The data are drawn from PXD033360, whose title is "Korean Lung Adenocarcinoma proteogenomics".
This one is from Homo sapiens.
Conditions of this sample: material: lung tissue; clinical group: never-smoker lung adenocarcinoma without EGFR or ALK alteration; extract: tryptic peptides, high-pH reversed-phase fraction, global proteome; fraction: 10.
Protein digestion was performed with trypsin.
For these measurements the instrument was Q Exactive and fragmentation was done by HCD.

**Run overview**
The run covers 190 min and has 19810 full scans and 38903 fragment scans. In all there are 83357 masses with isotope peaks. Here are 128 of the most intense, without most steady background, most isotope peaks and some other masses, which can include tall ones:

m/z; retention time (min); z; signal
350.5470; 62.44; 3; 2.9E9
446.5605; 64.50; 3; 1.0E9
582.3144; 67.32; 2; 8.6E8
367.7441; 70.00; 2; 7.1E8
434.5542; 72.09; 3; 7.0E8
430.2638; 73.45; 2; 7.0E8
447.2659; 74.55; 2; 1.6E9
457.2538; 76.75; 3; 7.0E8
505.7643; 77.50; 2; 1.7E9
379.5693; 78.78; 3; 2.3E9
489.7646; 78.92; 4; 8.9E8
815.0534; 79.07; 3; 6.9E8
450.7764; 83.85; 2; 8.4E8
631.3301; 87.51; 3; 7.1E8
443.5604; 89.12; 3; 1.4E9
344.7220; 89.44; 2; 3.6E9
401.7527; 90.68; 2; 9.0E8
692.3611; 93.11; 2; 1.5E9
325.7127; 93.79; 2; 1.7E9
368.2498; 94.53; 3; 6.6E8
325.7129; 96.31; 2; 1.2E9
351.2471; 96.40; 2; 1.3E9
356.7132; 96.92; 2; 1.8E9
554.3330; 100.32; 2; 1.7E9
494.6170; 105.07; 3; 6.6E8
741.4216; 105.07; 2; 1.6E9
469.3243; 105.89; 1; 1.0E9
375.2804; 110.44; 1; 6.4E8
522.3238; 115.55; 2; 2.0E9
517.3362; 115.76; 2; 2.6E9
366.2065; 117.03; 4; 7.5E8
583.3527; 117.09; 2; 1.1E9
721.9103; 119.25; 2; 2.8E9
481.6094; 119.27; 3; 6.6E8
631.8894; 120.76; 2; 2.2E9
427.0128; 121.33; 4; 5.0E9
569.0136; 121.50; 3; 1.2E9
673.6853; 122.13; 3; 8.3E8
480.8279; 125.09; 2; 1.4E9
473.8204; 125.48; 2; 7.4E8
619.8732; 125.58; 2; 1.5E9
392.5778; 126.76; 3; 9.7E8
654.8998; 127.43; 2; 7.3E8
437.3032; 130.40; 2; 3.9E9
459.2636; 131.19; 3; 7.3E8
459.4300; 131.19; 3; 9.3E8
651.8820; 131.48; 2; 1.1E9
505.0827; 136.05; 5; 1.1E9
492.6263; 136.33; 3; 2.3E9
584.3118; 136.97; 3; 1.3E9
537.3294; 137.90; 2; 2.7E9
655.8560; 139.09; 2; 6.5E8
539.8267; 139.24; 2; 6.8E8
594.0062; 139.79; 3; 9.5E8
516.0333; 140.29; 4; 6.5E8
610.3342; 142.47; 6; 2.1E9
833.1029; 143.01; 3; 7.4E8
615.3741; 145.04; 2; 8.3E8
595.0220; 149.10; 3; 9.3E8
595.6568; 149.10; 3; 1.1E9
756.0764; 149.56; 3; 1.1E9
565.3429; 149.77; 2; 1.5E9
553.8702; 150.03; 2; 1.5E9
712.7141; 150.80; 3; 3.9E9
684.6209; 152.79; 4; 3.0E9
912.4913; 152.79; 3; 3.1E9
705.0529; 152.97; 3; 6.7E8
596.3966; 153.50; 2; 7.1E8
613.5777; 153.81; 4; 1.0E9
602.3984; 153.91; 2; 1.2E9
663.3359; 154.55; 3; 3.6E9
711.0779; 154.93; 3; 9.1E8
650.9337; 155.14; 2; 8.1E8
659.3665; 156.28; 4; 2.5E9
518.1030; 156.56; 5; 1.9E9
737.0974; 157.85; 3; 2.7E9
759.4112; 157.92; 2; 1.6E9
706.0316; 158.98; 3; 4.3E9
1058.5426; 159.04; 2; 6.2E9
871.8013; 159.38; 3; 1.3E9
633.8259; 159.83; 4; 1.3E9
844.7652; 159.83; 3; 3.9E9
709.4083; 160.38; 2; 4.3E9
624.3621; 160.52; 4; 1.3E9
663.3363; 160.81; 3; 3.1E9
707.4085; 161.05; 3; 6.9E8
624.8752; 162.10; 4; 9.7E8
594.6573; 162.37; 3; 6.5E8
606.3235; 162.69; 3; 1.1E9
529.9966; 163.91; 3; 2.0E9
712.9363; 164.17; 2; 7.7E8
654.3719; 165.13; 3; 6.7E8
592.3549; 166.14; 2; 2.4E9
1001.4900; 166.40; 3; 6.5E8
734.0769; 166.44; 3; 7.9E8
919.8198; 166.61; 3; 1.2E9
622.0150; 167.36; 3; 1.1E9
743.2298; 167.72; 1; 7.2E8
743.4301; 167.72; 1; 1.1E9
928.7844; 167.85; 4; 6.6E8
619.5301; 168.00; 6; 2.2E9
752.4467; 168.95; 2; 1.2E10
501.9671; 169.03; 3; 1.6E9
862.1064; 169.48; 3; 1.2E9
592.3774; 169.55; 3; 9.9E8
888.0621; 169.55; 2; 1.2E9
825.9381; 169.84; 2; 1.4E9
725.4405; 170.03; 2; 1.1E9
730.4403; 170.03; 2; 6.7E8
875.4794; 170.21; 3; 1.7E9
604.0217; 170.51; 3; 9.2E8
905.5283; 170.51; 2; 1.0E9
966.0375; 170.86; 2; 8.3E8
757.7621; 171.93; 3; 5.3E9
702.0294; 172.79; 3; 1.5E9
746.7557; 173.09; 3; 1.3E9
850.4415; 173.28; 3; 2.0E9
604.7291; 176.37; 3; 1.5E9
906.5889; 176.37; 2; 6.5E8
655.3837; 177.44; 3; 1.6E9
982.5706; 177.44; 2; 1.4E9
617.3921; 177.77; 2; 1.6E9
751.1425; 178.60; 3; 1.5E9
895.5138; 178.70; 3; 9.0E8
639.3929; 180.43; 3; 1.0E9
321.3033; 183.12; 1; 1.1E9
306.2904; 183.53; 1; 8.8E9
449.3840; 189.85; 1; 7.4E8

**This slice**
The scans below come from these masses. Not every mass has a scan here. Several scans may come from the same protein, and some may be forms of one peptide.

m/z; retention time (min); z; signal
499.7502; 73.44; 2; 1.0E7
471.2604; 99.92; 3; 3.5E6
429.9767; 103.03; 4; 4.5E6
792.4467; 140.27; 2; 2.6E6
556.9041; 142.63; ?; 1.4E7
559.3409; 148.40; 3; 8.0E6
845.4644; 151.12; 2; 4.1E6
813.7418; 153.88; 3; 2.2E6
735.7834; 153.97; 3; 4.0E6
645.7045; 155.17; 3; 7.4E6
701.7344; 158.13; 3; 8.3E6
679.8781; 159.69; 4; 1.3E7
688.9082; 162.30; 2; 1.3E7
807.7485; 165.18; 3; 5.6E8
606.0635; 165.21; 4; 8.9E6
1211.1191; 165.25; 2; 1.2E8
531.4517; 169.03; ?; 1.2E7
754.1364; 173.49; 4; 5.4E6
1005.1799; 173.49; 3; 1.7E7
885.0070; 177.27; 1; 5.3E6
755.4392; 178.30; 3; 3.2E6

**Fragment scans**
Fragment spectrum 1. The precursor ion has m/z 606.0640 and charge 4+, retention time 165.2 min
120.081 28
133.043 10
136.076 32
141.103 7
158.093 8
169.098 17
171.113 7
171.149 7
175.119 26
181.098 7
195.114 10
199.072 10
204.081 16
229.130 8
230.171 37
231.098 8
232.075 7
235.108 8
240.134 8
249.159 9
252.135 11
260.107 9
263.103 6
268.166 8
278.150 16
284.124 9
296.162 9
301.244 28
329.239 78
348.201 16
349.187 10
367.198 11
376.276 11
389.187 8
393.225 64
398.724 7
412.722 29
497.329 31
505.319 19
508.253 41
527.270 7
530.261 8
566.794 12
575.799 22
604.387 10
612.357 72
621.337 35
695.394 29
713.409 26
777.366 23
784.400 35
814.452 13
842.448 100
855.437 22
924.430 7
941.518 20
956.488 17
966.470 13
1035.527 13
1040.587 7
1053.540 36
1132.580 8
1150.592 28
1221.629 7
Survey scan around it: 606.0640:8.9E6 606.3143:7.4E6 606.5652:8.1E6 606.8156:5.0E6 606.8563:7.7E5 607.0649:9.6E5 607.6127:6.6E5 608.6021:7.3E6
Candidates, best first: {"(tmt)-VPADTEVVC(cam)APPTAYIDFAR": "near certain"}
Protein: Triosephosphate isomerase (TPI1, P60174)
Explained peaks: 175.12 y1; 393.23 y3; 508.25 y4; 621.34 y5; 784.40 y6; 855.44 y7; 956.49 y8; 1053.54 y9; 527.27 y9++; 1150.59 y10; 575.80 y10++; 1221.63 y11; 329.24 b1; 497.33 b3; 612.36 b4; 713.41 b5; 842.45 b6; 941.52 b7; 1040.59 b8; 158.09 y1-NH3; 229.13 y2-NH3; 1035.53 y9-H2O; 1132.58 y10-H2O; 566.79 y10-H2O++; 695.39 b5-H2O; 301.24 a1; 814.45 a6; 141.10 internal PA-CO; 169.10 internal PA; 195.11 internal PP; 204.08 internal C(cam)A-CO; 231.10 internal TE; 232.08 internal C(cam)A; 235.11 internal AY; 260.11 internal VC(cam); 263.10 internal DF; 278.15 internal PPT-H2O; 284.12 internal PAD; 296.16 internal PPT; 367.20 internal APPT; 530.26 internal PPTAY; 120.08 immonium F; 133.04 immonium C(cam); 136.08 immonium Y; 230.17 intact tag

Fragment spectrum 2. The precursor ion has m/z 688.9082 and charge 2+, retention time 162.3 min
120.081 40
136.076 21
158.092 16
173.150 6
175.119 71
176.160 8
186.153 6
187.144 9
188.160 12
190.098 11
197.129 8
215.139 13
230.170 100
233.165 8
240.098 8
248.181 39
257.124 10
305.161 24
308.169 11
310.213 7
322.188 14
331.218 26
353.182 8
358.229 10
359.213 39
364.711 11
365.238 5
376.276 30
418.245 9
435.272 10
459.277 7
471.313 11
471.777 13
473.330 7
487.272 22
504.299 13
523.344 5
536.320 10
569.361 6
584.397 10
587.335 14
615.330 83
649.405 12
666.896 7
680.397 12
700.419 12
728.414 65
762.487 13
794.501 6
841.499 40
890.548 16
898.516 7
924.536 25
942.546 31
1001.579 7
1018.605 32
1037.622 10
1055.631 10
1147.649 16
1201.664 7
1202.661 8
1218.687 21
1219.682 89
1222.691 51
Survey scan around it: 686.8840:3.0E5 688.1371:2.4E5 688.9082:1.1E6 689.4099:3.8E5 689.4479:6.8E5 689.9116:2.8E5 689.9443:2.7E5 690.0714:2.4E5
Candidates, best first: {"(tmt)-EQQILTLFR": "near certain"}
Protein: Endoribonuclease LACTB2 (LACTB2, Q53H82)
Explained peaks: 175.12 y1; 322.19 y2; 435.27 y3; 536.32 y4; 649.41 y5; 762.49 y6; 890.55 y7; 1018.61 y8; 359.21 b1; 487.27 b2; 615.33 b3; 728.41 b4; 841.50 b5; 942.55 b6; 1055.63 b7; 158.09 y1-NH3; 305.16 y2-NH3; 418.25 y3-NH3; 1001.58 y8-NH3; 924.54 b6-H2O; 1037.62 b7-H2O; 331.22 a1; 459.28 a2; 587.34 a3; 700.42 a4; 680.40 prec-NH3++; 187.14 internal LT-CO; 197.13 internal LT-H2O; 215.14 internal LT; 257.12 internal QQ; 120.08 immonium F; 230.17 intact tag

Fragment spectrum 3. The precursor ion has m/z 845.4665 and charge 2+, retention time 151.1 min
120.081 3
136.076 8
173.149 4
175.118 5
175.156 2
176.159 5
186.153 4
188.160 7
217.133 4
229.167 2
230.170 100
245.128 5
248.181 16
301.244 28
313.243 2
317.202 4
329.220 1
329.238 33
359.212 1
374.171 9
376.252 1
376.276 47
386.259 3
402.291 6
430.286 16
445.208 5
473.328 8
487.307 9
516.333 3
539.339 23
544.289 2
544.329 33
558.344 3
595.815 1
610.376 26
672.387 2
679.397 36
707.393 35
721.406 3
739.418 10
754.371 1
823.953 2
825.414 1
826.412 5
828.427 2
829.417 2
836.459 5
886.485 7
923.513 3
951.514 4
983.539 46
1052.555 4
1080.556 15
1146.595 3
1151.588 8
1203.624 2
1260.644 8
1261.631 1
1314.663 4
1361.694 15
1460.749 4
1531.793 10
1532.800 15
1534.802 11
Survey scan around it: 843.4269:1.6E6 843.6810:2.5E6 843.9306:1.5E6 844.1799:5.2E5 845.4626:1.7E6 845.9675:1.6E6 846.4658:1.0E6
Candidates, best first: {"(tmt)-VTGGYPFEAYK(tmt)": "near certain"}
Protein: Ubiquitin-like modifier-activating enzyme 6 (UBA6, A0AVT1)
Explained peaks: 376.28 y1; 539.34 y2; 610.38 y3; 739.42 y4; 886.49 y5; 983.54 y6; 1146.60 y7; 1203.62 y8; 1260.64 y9; 1361.69 y10; 329.24 b1; 430.29 b2; 487.31 b3; 544.33 b4; 707.39 b5; 951.51 b7; 1080.56 b8; 1151.59 b9; 1314.66 b10; 721.41 y4-H2O; 301.24 a1; 402.29 a2; 516.33 a4; 679.40 a5; 923.51 a7; 1052.56 a8; 836.46 prec-H2O++; 217.13 internal PF-CO; 245.13 internal PF; 374.17 internal PFE; 445.21 internal PFEA; 120.08 immonium F; 136.08 immonium Y; 230.17 intact tag

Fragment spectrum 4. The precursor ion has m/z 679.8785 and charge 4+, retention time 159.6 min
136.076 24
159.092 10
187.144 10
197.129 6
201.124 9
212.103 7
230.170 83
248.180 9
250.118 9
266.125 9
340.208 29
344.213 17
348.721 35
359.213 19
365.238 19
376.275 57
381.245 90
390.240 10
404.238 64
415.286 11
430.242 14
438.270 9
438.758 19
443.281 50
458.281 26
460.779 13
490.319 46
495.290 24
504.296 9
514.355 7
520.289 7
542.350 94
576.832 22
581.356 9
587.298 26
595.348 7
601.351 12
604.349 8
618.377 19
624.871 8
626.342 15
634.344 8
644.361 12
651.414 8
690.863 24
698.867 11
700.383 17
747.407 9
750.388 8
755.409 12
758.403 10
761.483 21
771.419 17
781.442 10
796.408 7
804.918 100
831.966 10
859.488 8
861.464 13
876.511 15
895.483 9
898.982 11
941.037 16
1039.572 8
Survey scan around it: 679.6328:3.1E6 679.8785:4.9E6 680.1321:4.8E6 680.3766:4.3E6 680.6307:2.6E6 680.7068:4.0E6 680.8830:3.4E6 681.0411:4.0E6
Candidates, best first: {"(tmt)-NVVHQLSVTLEDLYN(deam)GATRK(tmt)": "near certain"}
Protein: DnaJ homolog subfamily A member 1 (DNAJA1, P31689)
Explained peaks: 376.28 y1; 761.48 y5; 381.25 y5++; 876.51 y6; 438.76 y6++; 1039.57 y7; 520.29 y7++; 576.83 y8++; 634.34 y9++; 698.87 y10++; 755.41 y11++; 898.98 y14++; 344.21 b1; 443.28 b2; 542.35 b3; 340.21 b4++; 404.24 b5++; 460.78 b6++; 504.30 b7++; 604.35 b9++; 859.49 y6-NH3; 430.24 y6-NH3++; 495.29 b7-H2O++; 595.35 b9-H2O++; 415.29 a2; 514.36 a3; 201.12 internal LS; 266.13 internal HQ; 136.08 immonium Y; 230.17 intact tag

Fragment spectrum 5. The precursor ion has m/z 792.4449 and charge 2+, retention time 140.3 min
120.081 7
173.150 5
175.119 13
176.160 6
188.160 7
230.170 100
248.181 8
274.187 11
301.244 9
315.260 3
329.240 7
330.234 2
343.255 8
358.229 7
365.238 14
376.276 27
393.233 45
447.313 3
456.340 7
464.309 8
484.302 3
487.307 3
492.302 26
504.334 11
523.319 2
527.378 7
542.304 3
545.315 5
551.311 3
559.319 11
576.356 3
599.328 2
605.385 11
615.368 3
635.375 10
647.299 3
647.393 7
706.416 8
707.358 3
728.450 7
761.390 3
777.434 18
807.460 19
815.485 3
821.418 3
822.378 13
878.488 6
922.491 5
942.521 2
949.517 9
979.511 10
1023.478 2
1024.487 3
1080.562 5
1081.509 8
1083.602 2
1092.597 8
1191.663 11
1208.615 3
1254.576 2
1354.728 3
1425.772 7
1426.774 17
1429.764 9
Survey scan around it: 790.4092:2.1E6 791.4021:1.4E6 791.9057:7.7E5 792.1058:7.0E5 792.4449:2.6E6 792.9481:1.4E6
Candidates, best first: {"(tmt)-YVLGDTAMQK(tmt)": "near certain"}
Protein: Ubiquitin-like modifier-activating enzyme 6 (UBA6, A0AVT1)
Explained peaks: 376.28 y1; 504.33 y2; 635.38 y3; 706.42 y4; 807.46 y5; 922.49 y6; 979.51 y7; 1092.60 y8; 1191.66 y9; 393.23 b1; 492.30 b2; 605.39 b3; 777.43 b5; 878.49 b6; 949.52 b7; 1080.56 b8; 1208.62 b9; 487.31 y2-NH3; 365.24 a1; 464.31 a2; 230.17 intact tag
Another precursor seems to contribute: (tmt)-VTDTDFDGVEVR, 2+, precursor 791.40. Ions: 175.12 y1; 274.19 y2; 545.32 b3; 559.32 y5; 761.39 b5; 821.42 y7; 1023.48 b7

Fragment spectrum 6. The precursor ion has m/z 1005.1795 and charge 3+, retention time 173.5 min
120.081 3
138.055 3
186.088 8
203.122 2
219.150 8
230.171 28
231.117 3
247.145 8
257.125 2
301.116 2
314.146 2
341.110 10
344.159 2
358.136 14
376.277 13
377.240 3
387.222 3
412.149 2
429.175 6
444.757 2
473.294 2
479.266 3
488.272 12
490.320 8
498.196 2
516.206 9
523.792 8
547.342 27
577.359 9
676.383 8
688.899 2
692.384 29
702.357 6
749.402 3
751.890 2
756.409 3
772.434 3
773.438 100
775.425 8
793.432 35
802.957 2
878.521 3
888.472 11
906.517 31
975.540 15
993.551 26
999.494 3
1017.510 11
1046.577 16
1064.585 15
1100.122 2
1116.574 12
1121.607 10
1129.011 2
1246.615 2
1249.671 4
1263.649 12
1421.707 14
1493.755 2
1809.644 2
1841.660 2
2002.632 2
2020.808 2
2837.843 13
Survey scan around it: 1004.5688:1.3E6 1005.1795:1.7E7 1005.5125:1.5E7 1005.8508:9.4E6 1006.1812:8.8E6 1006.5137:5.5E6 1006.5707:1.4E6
Candidates, best first: {"(tmt)-FTVDTISAGQGDVMVFVEDPEGNK(tmt)": "near certain"}
Protein: Filamin-B (FLNB, O75369)
Explained peaks: 376.28 y1; 490.32 y2; 547.34 y3; 676.38 y4; 773.44 y5; 387.22 y5++; 888.47 y6; 1017.51 y7; 1116.57 y8; 1263.65 y9; 1493.76 y11; 377.24 b1; 577.36 b3; 692.38 b4; 793.43 b5; 906.52 b6; 993.55 b7; 1064.59 b8; 1121.61 b9; 1249.67 b10; 1421.71 b12; 473.29 y2-NH3; 756.41 y5-NH3; 1246.62 y9-NH3; 775.43 b5-H2O; 975.54 b7-H2O; 1046.58 b8-H2O; 878.52 a6; 186.09 internal GQ; 203.12 internal VM-CO; 219.15 internal VF-CO; 231.12 internal VM; 247.15 internal VF; 257.13 internal AGQ; 301.12 internal QGD; 314.15 internal AGQG; 344.16 internal SAGQ; 358.14 internal GQGD; 120.08 immonium F; 230.17 intact tag

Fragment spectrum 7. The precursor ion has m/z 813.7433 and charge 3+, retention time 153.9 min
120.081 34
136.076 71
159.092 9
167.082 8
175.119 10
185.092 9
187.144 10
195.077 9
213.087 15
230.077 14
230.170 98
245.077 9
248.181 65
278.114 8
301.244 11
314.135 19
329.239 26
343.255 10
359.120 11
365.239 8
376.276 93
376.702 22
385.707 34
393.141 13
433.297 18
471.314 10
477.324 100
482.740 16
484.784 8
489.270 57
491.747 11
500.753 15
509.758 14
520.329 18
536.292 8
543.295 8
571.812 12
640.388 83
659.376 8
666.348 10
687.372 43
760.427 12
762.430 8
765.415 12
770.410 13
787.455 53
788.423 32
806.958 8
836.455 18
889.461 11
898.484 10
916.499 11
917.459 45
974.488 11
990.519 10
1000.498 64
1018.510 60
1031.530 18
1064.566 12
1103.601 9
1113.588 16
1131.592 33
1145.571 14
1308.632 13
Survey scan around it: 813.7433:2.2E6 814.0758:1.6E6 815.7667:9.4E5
Candidates, best first: {"(tmt)-VC(cam)PTTETIYNDEFYTK(tmt)": "near certain"}
Protein: Ubiquitin-like modifier-activating enzyme 6 (UBA6, A0AVT1)
Explained peaks: 376.28 y1; 477.32 y2; 640.39 y3; 787.46 y4; 916.50 y5; 1031.53 y6; 1145.57 y7; 1308.63 y8; 329.24 b1; 489.27 b2; 687.37 b4; 788.42 b5; 917.46 b6; 1018.51 b7; 1131.59 b8; 898.48 y5-H2O; 770.41 b5-H2O; 1000.50 b7-H2O; 1113.59 b8-H2O; 301.24 a1; 659.38 a4; 760.43 a5; 889.46 a6; 990.52 a7; 1103.60 a8; 230.08 internal ND; 245.08 internal DE; 278.11 internal YN; 359.12 internal NDE; 393.14 internal YND; 120.08 immonium F; 136.08 immonium Y; 230.17 intact tag

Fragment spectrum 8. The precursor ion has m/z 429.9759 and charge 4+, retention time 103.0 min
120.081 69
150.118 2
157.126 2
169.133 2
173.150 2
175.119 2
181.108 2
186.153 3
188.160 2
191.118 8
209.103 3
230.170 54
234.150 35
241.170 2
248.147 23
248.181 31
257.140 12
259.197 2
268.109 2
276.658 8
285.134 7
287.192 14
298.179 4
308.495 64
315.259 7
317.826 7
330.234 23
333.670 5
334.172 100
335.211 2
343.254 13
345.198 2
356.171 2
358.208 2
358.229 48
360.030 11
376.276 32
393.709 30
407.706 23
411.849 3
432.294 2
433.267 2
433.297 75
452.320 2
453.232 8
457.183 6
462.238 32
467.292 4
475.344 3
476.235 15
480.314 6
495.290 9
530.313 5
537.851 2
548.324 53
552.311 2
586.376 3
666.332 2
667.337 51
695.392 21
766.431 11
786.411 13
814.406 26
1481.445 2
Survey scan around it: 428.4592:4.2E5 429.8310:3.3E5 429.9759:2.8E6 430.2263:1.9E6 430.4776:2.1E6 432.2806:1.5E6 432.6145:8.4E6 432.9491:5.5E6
Candidates, best first: {"(tmt)-GAHGDFHAFDGK(tmt)": "near certain"}
Protein: Macrophage metalloelastase (MMP12, P39900)
Explained peaks: 376.28 y1; 433.30 y2; 548.32 y3; 695.39 y4; 766.43 y5; 287.19 b1; 358.23 b2; 495.29 b3; 248.15 b3++; 552.31 b4; 276.66 b4++; 667.34 b5; 334.17 b5++; 814.41 b6; 407.71 b6++; 476.24 b7++; 317.83 b7+++; 530.31 y3-H2O; 259.20 a1; 330.23 a2; 467.29 a3; 786.41 a6; 181.11 internal AH-CO; 209.10 internal AH; 257.14 internal FH-CO; 285.13 internal FH; 356.17 internal FHA; 457.18 internal HGDF; 120.08 immonium F; 230.17 intact tag

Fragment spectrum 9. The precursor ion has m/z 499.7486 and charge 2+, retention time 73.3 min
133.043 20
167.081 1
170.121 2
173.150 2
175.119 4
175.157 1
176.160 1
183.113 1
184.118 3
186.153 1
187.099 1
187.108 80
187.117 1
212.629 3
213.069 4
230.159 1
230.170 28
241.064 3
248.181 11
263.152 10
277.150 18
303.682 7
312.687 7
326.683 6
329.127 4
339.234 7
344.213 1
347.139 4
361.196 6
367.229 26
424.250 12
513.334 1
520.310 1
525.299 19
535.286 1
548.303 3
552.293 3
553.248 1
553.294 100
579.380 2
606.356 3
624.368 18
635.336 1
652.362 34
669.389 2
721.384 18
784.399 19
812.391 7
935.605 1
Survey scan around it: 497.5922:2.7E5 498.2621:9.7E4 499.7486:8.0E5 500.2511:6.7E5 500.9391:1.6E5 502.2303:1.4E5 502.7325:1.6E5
Candidates, best first: {"(tmt)-HGEVC(cam)PA": "very likely"}
Protein: Peroxiredoxin-1 (PRDX1, Q06830) (or a close relative)
Explained peaks: 187.11 y2; 347.14 y3; 367.23 b1; 424.25 b2; 553.29 b3; 652.36 b4; 326.68 b4++; 812.39 b5; 329.13 y3-H2O; 535.29 b3-H2O; 339.23 a1; 525.30 a3; 624.37 a4; 784.40 a5; 133.04 immonium C(cam); 230.17 intact tag

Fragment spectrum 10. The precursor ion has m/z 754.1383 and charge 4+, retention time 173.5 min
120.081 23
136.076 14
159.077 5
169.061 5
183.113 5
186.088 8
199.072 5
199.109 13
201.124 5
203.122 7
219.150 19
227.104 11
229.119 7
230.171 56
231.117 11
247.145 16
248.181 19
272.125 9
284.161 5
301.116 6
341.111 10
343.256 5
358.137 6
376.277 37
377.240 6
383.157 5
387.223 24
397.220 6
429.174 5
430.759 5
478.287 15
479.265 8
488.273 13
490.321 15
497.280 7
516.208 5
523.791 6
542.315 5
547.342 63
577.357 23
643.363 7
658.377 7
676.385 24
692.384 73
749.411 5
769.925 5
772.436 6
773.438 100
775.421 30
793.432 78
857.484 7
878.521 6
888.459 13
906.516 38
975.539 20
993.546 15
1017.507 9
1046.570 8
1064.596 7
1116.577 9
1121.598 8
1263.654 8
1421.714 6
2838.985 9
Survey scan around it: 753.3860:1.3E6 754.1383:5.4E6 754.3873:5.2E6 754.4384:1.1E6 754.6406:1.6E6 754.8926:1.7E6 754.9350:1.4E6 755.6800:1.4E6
Same neutral mass as scan 6, at another charge and at about the same time. The peaks in common include that scan's y3, y4, y5, y5++, y6, y7, y8 and y9.
Candidates, best first: {"(tmt)-FTVDTISAGQGDVMVFVEDPEGNK(tmt)": "near certain"}
Protein: Filamin-B (FLNB, O75369)
Explained peaks: 376.28 y1; 490.32 y2; 547.34 y3; 676.39 y4; 773.44 y5; 387.22 y5++; 888.46 y6; 1017.51 y7; 1116.58 y8; 1263.65 y9; 377.24 b1; 478.29 b2; 577.36 b3; 692.38 b4; 793.43 b5; 906.52 b6; 993.55 b7; 1064.60 b8; 1121.60 b9; 1421.71 b12; 658.38 y4-H2O; 775.42 b5-H2O; 975.54 b7-H2O; 1046.57 b8-H2O; 878.52 a6; 159.08 internal SA; 183.11 internal TV-H2O; 186.09 internal GQ; 199.11 internal PE-CO; 201.12 internal TV; 203.12 internal VM-CO; 219.15 internal VF-CO; 227.10 internal PE; 229.12 internal VE; 231.12 internal VM; 247.15 internal VF; 272.13 internal GDV; 301.12 internal QGD; 358.14 internal GQGD; 120.08 immonium F; 230.17 intact tag

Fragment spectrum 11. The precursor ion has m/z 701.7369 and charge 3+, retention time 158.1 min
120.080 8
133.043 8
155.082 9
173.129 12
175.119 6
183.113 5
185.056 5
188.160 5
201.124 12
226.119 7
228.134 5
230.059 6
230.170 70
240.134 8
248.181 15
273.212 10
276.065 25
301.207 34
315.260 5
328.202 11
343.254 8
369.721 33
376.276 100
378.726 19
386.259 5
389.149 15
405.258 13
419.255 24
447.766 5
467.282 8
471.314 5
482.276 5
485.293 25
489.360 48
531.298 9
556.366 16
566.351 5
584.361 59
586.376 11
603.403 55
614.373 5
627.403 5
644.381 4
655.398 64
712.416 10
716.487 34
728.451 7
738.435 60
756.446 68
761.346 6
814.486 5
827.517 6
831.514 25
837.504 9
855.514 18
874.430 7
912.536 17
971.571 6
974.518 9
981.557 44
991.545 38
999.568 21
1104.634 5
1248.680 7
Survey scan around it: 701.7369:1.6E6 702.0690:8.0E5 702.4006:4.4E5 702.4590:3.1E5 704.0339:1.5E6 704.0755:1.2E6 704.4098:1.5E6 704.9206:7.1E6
Candidates, best first: {"(tmt)-APSVATVGSIC(cam)DLNLK(tmt)": "near certain"}
Protein: Filamin-B (FLNB, O75369)
Explained peaks: 376.28 y1; 489.36 y2; 603.40 y3; 716.49 y4; 831.51 y5; 991.55 y6; 1104.63 y7; 1248.68 y9; 301.21 b1; 485.29 b3; 584.36 b4; 655.40 b5; 756.45 b6; 855.51 b7; 912.54 b8; 999.57 b9; 586.38 y3-NH3; 814.49 y5-NH3; 974.52 y6-NH3; 467.28 b3-H2O; 566.35 b4-H2O; 738.44 b6-H2O; 837.50 b7-H2O; 981.56 b9-H2O; 273.21 a1; 556.37 a4; 627.40 a5; 728.45 a6; 827.52 a7; 971.57 a9; 173.13 internal TV-CO; 183.11 internal TV-H2O; 201.12 internal TV; 228.13 internal LN; 276.07 internal C(cam)D; 389.15 internal IC(cam)D; 133.04 immonium C(cam); 230.17 intact tag

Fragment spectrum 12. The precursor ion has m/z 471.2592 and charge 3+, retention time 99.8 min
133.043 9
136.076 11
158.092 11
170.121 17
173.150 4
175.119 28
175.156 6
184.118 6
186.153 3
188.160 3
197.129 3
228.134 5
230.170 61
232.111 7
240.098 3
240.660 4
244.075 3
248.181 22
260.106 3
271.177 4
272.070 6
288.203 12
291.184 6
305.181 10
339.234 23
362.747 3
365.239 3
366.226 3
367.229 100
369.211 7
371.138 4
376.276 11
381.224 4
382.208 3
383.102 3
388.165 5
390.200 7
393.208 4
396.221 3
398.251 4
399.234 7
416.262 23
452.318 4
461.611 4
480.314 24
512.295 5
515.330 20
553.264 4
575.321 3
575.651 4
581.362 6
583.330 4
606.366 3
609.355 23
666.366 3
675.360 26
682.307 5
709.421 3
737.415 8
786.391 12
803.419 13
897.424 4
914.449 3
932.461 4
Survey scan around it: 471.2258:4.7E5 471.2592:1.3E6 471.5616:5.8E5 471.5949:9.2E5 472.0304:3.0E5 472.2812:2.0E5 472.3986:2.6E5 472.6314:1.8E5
Candidates, best first: {"(tmt)-HLEQC(cam)VQLR": "near certain"}
Protein: Triple functional domain protein (TRIO, O75962)
Explained peaks: 175.12 y1; 288.20 y2; 416.26 y3; 515.33 y4; 675.36 y5; 803.42 y6; 932.46 y7; 367.23 b1; 184.12 b1++; 480.31 b2; 240.66 b2++; 609.36 b3; 305.18 b3++; 737.42 b4; 369.21 b4++; 158.09 y1-NH3; 271.18 y2-NH3; 398.25 y3-H2O; 399.23 y3-NH3; 786.39 y6-NH3; 914.45 y7-H2O; 339.23 a1; 452.32 a2; 581.36 a3; 709.42 a4; 228.13 internal VQ; 232.11 internal C(cam)V-CO; 260.11 internal C(cam)V; 388.17 internal QC(cam)V; 133.04 immonium C(cam); 230.17 intact tag

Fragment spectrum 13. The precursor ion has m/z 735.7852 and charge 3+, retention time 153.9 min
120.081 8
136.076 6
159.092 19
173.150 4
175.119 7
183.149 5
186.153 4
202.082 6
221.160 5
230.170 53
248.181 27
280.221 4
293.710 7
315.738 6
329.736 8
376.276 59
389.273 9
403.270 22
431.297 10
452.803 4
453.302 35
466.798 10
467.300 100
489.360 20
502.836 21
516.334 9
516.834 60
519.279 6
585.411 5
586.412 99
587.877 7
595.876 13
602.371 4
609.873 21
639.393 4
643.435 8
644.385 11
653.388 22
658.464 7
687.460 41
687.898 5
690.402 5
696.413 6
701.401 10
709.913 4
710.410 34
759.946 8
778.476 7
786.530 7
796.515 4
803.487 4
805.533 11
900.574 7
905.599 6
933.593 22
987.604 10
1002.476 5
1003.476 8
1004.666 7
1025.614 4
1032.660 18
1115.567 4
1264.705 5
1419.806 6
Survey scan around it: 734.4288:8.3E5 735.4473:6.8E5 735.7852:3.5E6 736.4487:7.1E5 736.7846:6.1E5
Candidates, best first: {"(tmt)-K(tmt)AFQVWSNVTPLK(tmt)": "near certain"}
Protein: Macrophage metalloelastase (MMP12, P39900)
Explained peaks: 376.28 y1; 489.36 y2; 586.41 y3; 293.71 y3++; 687.46 y4; 786.53 y5; 900.57 y6; 987.60 y7; 658.46 b2; 329.74 b2++; 805.53 b3; 403.27 b3++; 933.59 b4; 467.30 b4++; 1032.66 b5; 516.83 b5++; 609.87 b6++; 653.39 b7++; 1419.81 b8; 710.41 b8++; 759.95 b9++; 644.39 b7-H2O++; 701.40 b8-H2O++; 905.60 a4; 1004.67 a5; 202.08 internal SN; 120.08 immonium F; 159.09 immonium W; 230.17 intact tag
Another precursor seems to contribute: (tmt)-GMTPGEAEIHFLENAK(tmt), 3+, precursor 734.73. Ions: 519.28 b3; 690.40 y4; 803.49 y5; 1002.48 b8; 1115.57 b9

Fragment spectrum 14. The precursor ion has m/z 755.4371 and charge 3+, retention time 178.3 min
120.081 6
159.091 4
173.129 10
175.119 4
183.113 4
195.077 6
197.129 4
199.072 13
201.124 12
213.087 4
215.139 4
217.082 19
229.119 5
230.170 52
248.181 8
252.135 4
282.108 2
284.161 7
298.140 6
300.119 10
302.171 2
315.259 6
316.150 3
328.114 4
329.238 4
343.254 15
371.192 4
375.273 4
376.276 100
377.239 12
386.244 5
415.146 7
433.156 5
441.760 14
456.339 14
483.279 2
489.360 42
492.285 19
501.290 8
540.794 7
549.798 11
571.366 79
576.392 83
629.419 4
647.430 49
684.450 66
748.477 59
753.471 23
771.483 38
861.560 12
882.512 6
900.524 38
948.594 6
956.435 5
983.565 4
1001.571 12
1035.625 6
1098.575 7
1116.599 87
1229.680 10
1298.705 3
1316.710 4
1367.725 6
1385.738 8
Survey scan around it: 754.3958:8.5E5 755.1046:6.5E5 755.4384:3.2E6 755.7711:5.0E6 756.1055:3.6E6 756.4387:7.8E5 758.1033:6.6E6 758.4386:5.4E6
Candidates, best first: {"(tmt)-LLDISETDLSSLTASIK(tmt)": "near certain"}
Protein: Filamin-B (FLNB, O75369)
Explained peaks: 376.28 y1; 489.36 y2; 576.39 y3; 647.43 y4; 748.48 y5; 861.56 y6; 948.59 y7; 1035.63 y8; 343.25 b1; 456.34 b2; 571.37 b3; 684.45 b4; 771.48 b5; 900.52 b6; 1001.57 b7; 1116.60 b8; 1229.68 b9; 1316.71 b10; 629.42 y4-H2O; 753.47 b5-H2O; 882.51 b6-H2O; 983.57 b7-H2O; 1298.71 b10-H2O; 1385.74 b11-H2O; 315.26 a1; 173.13 internal IS-CO; 183.11 internal IS-H2O; 197.13 internal LT-H2O; 199.07 internal SE-H2O; 201.12 internal IS; 215.14 internal LT; 217.08 internal SE; 229.12 internal LD; 284.16 internal SLT-H2O; 298.14 internal DIS-H2O; 302.17 internal SLT; 316.15 internal DIS; 433.16 internal SETD; 230.17 intact tag

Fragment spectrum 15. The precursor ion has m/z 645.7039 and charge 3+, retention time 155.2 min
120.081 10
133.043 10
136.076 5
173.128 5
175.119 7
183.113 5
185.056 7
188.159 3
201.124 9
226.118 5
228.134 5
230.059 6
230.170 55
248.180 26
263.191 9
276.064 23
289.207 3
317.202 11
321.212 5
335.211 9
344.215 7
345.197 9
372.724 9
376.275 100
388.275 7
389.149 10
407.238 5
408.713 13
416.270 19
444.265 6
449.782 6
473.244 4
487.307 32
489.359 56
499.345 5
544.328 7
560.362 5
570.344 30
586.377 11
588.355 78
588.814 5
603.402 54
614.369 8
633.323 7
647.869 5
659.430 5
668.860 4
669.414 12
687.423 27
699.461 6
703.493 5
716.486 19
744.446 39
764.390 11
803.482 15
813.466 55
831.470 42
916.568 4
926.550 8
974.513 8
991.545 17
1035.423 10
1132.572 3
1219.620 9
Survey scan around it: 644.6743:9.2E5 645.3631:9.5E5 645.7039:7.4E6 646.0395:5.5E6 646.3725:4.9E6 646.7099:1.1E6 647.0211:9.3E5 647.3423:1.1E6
Compared with scan 11, the neutral mass is about 168.10 Da lighter. Shared peaks include that scan's y1, y2, y3, y4 and y6. Moved by the same mass: scan 11's b3 to 317.20 (b1 here), b4 to 416.27 (b2 here), b5 to 487.31 (b3 here), b6 to 588.36 (b4 here), b7 to 687.42 (b5 here).
Candidates, best first: {"(tmt)-SVATVGSIC(cam)DLNLK(tmt)": "near certain"}
Protein: Filamin-B (FLNB, O75369)
Explained peaks: 376.28 y1; 489.36 y2; 603.40 y3; 716.49 y4; 991.55 y6; 317.20 b1; 416.27 b2; 487.31 b3; 588.36 b4; 687.42 b5; 744.45 b6; 831.47 b7; 1219.62 b10; 586.38 y3-NH3; 699.46 y4-NH3; 974.51 y6-NH3; 570.34 b4-H2O; 669.41 b5-H2O; 813.47 b7-H2O; 926.55 b8-H2O; 289.21 a1; 388.28 a2; 560.36 a4; 659.43 a5; 803.48 a7; 173.13 internal TV-CO; 183.11 internal TV-H2O; 201.12 internal TV; 228.13 internal LN; 276.06 internal C(cam)D; 389.15 internal IC(cam)D; 133.04 immonium C(cam); 230.17 intact tag

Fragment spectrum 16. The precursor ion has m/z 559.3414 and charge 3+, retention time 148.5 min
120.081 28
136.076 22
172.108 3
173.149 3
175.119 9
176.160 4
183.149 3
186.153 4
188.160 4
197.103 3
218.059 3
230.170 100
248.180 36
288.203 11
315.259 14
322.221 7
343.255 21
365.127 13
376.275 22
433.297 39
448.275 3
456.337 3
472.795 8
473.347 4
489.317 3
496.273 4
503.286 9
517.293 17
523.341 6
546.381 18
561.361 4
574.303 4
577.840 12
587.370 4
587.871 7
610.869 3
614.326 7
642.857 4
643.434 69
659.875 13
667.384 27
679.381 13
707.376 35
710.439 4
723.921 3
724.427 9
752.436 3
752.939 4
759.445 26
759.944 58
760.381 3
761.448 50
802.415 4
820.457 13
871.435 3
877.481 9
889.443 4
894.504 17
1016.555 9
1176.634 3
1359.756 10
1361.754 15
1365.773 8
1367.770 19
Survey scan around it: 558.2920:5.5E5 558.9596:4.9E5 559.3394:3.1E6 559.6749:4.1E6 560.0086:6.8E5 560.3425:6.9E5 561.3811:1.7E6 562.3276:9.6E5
Candidates, best first: {"(tmt)-IC(cam)GFLGRPLGK(tmt)": "near certain"}
Protein: Sulfotransferase 2B1 (SULT2B1, O00204)
Explained peaks: 376.28 y1; 433.30 y2; 546.38 y3; 643.43 y4; 322.22 y4++; 587.37 y9++; 667.38 y10++; 343.26 b1; 503.29 b2; 707.38 b4; 820.46 b5; 877.48 b6; 517.29 b7++; 1016.56 b7-NH3; 315.26 a1; 679.38 a4; 365.13 internal C(cam)GF; 120.08 immonium F; 230.17 intact tag

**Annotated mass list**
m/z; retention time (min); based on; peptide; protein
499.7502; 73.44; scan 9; (tmt)-HGEVC(cam)PA; PRDX1 (or a close relative)
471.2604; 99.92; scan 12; (tmt)-HLEQC(cam)VQLR; TRIO
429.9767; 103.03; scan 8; (tmt)-GAHGDFHAFDGK(tmt); MMP12
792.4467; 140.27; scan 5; (tmt)-YVLGDTAMQK(tmt); UBA6
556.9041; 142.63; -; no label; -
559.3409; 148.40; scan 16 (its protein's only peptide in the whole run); (tmt)-IC(cam)GFLGRPLGK(tmt); SULT2B1 (rests on one peptide)
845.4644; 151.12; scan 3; (tmt)-VTGGYPFEAYK(tmt); UBA6
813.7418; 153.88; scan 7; (tmt)-VC(cam)PTTETIYNDEFYTK(tmt); UBA6
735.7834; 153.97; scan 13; (tmt)-K(tmt)AFQVWSNVTPLK(tmt); MMP12
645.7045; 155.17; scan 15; (tmt)-SVATVGSIC(cam)DLNLK(tmt); FLNB
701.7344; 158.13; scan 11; (tmt)-APSVATVGSIC(cam)DLNLK(tmt); FLNB
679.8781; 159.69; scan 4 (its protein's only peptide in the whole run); (tmt)-NVVHQLSVTLEDLYN(deam)GATRK(tmt); DNAJA1 (rests on one peptide)
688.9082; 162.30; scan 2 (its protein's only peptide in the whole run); (tmt)-EQQILTLFR; LACTB2 (rests on one peptide)
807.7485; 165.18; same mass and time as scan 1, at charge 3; (tmt)-VPADTEVVC(cam)APPTAYIDFAR; TPI1
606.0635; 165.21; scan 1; (tmt)-VPADTEVVC(cam)APPTAYIDFAR; TPI1
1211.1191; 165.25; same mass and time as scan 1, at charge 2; (tmt)-VPADTEVVC(cam)APPTAYIDFAR; TPI1
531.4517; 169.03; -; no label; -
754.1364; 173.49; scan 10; (tmt)-FTVDTISAGQGDVMVFVEDPEGNK(tmt); FLNB
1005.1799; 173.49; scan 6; (tmt)-FTVDTISAGQGDVMVFVEDPEGNK(tmt); FLNB
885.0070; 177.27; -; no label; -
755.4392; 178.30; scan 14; (tmt)-LLDISETDLSSLTASIK(tmt); FLNB

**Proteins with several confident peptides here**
- Scans 3, 5 and 7: 3 peptides of Ubiquitin-like modifier-activating enzyme 6 (UBA6, A0AVT1). These scans cover residues 49-58, 545-560 and 912-922 of its 1052 residues.
- Scans 6, 10, 11, 14 and 15: 4 peptides of Filamin-B (FLNB, O75369). These scans cover residues 277-300, 1927-1943 and 2105-2120 of its 2602 residues.
- Scans 8 and 13: 2 peptides of Macrophage metalloelastase (MMP12, P39900). These scans cover residues 136-148 and 166-177 of its 470 residues.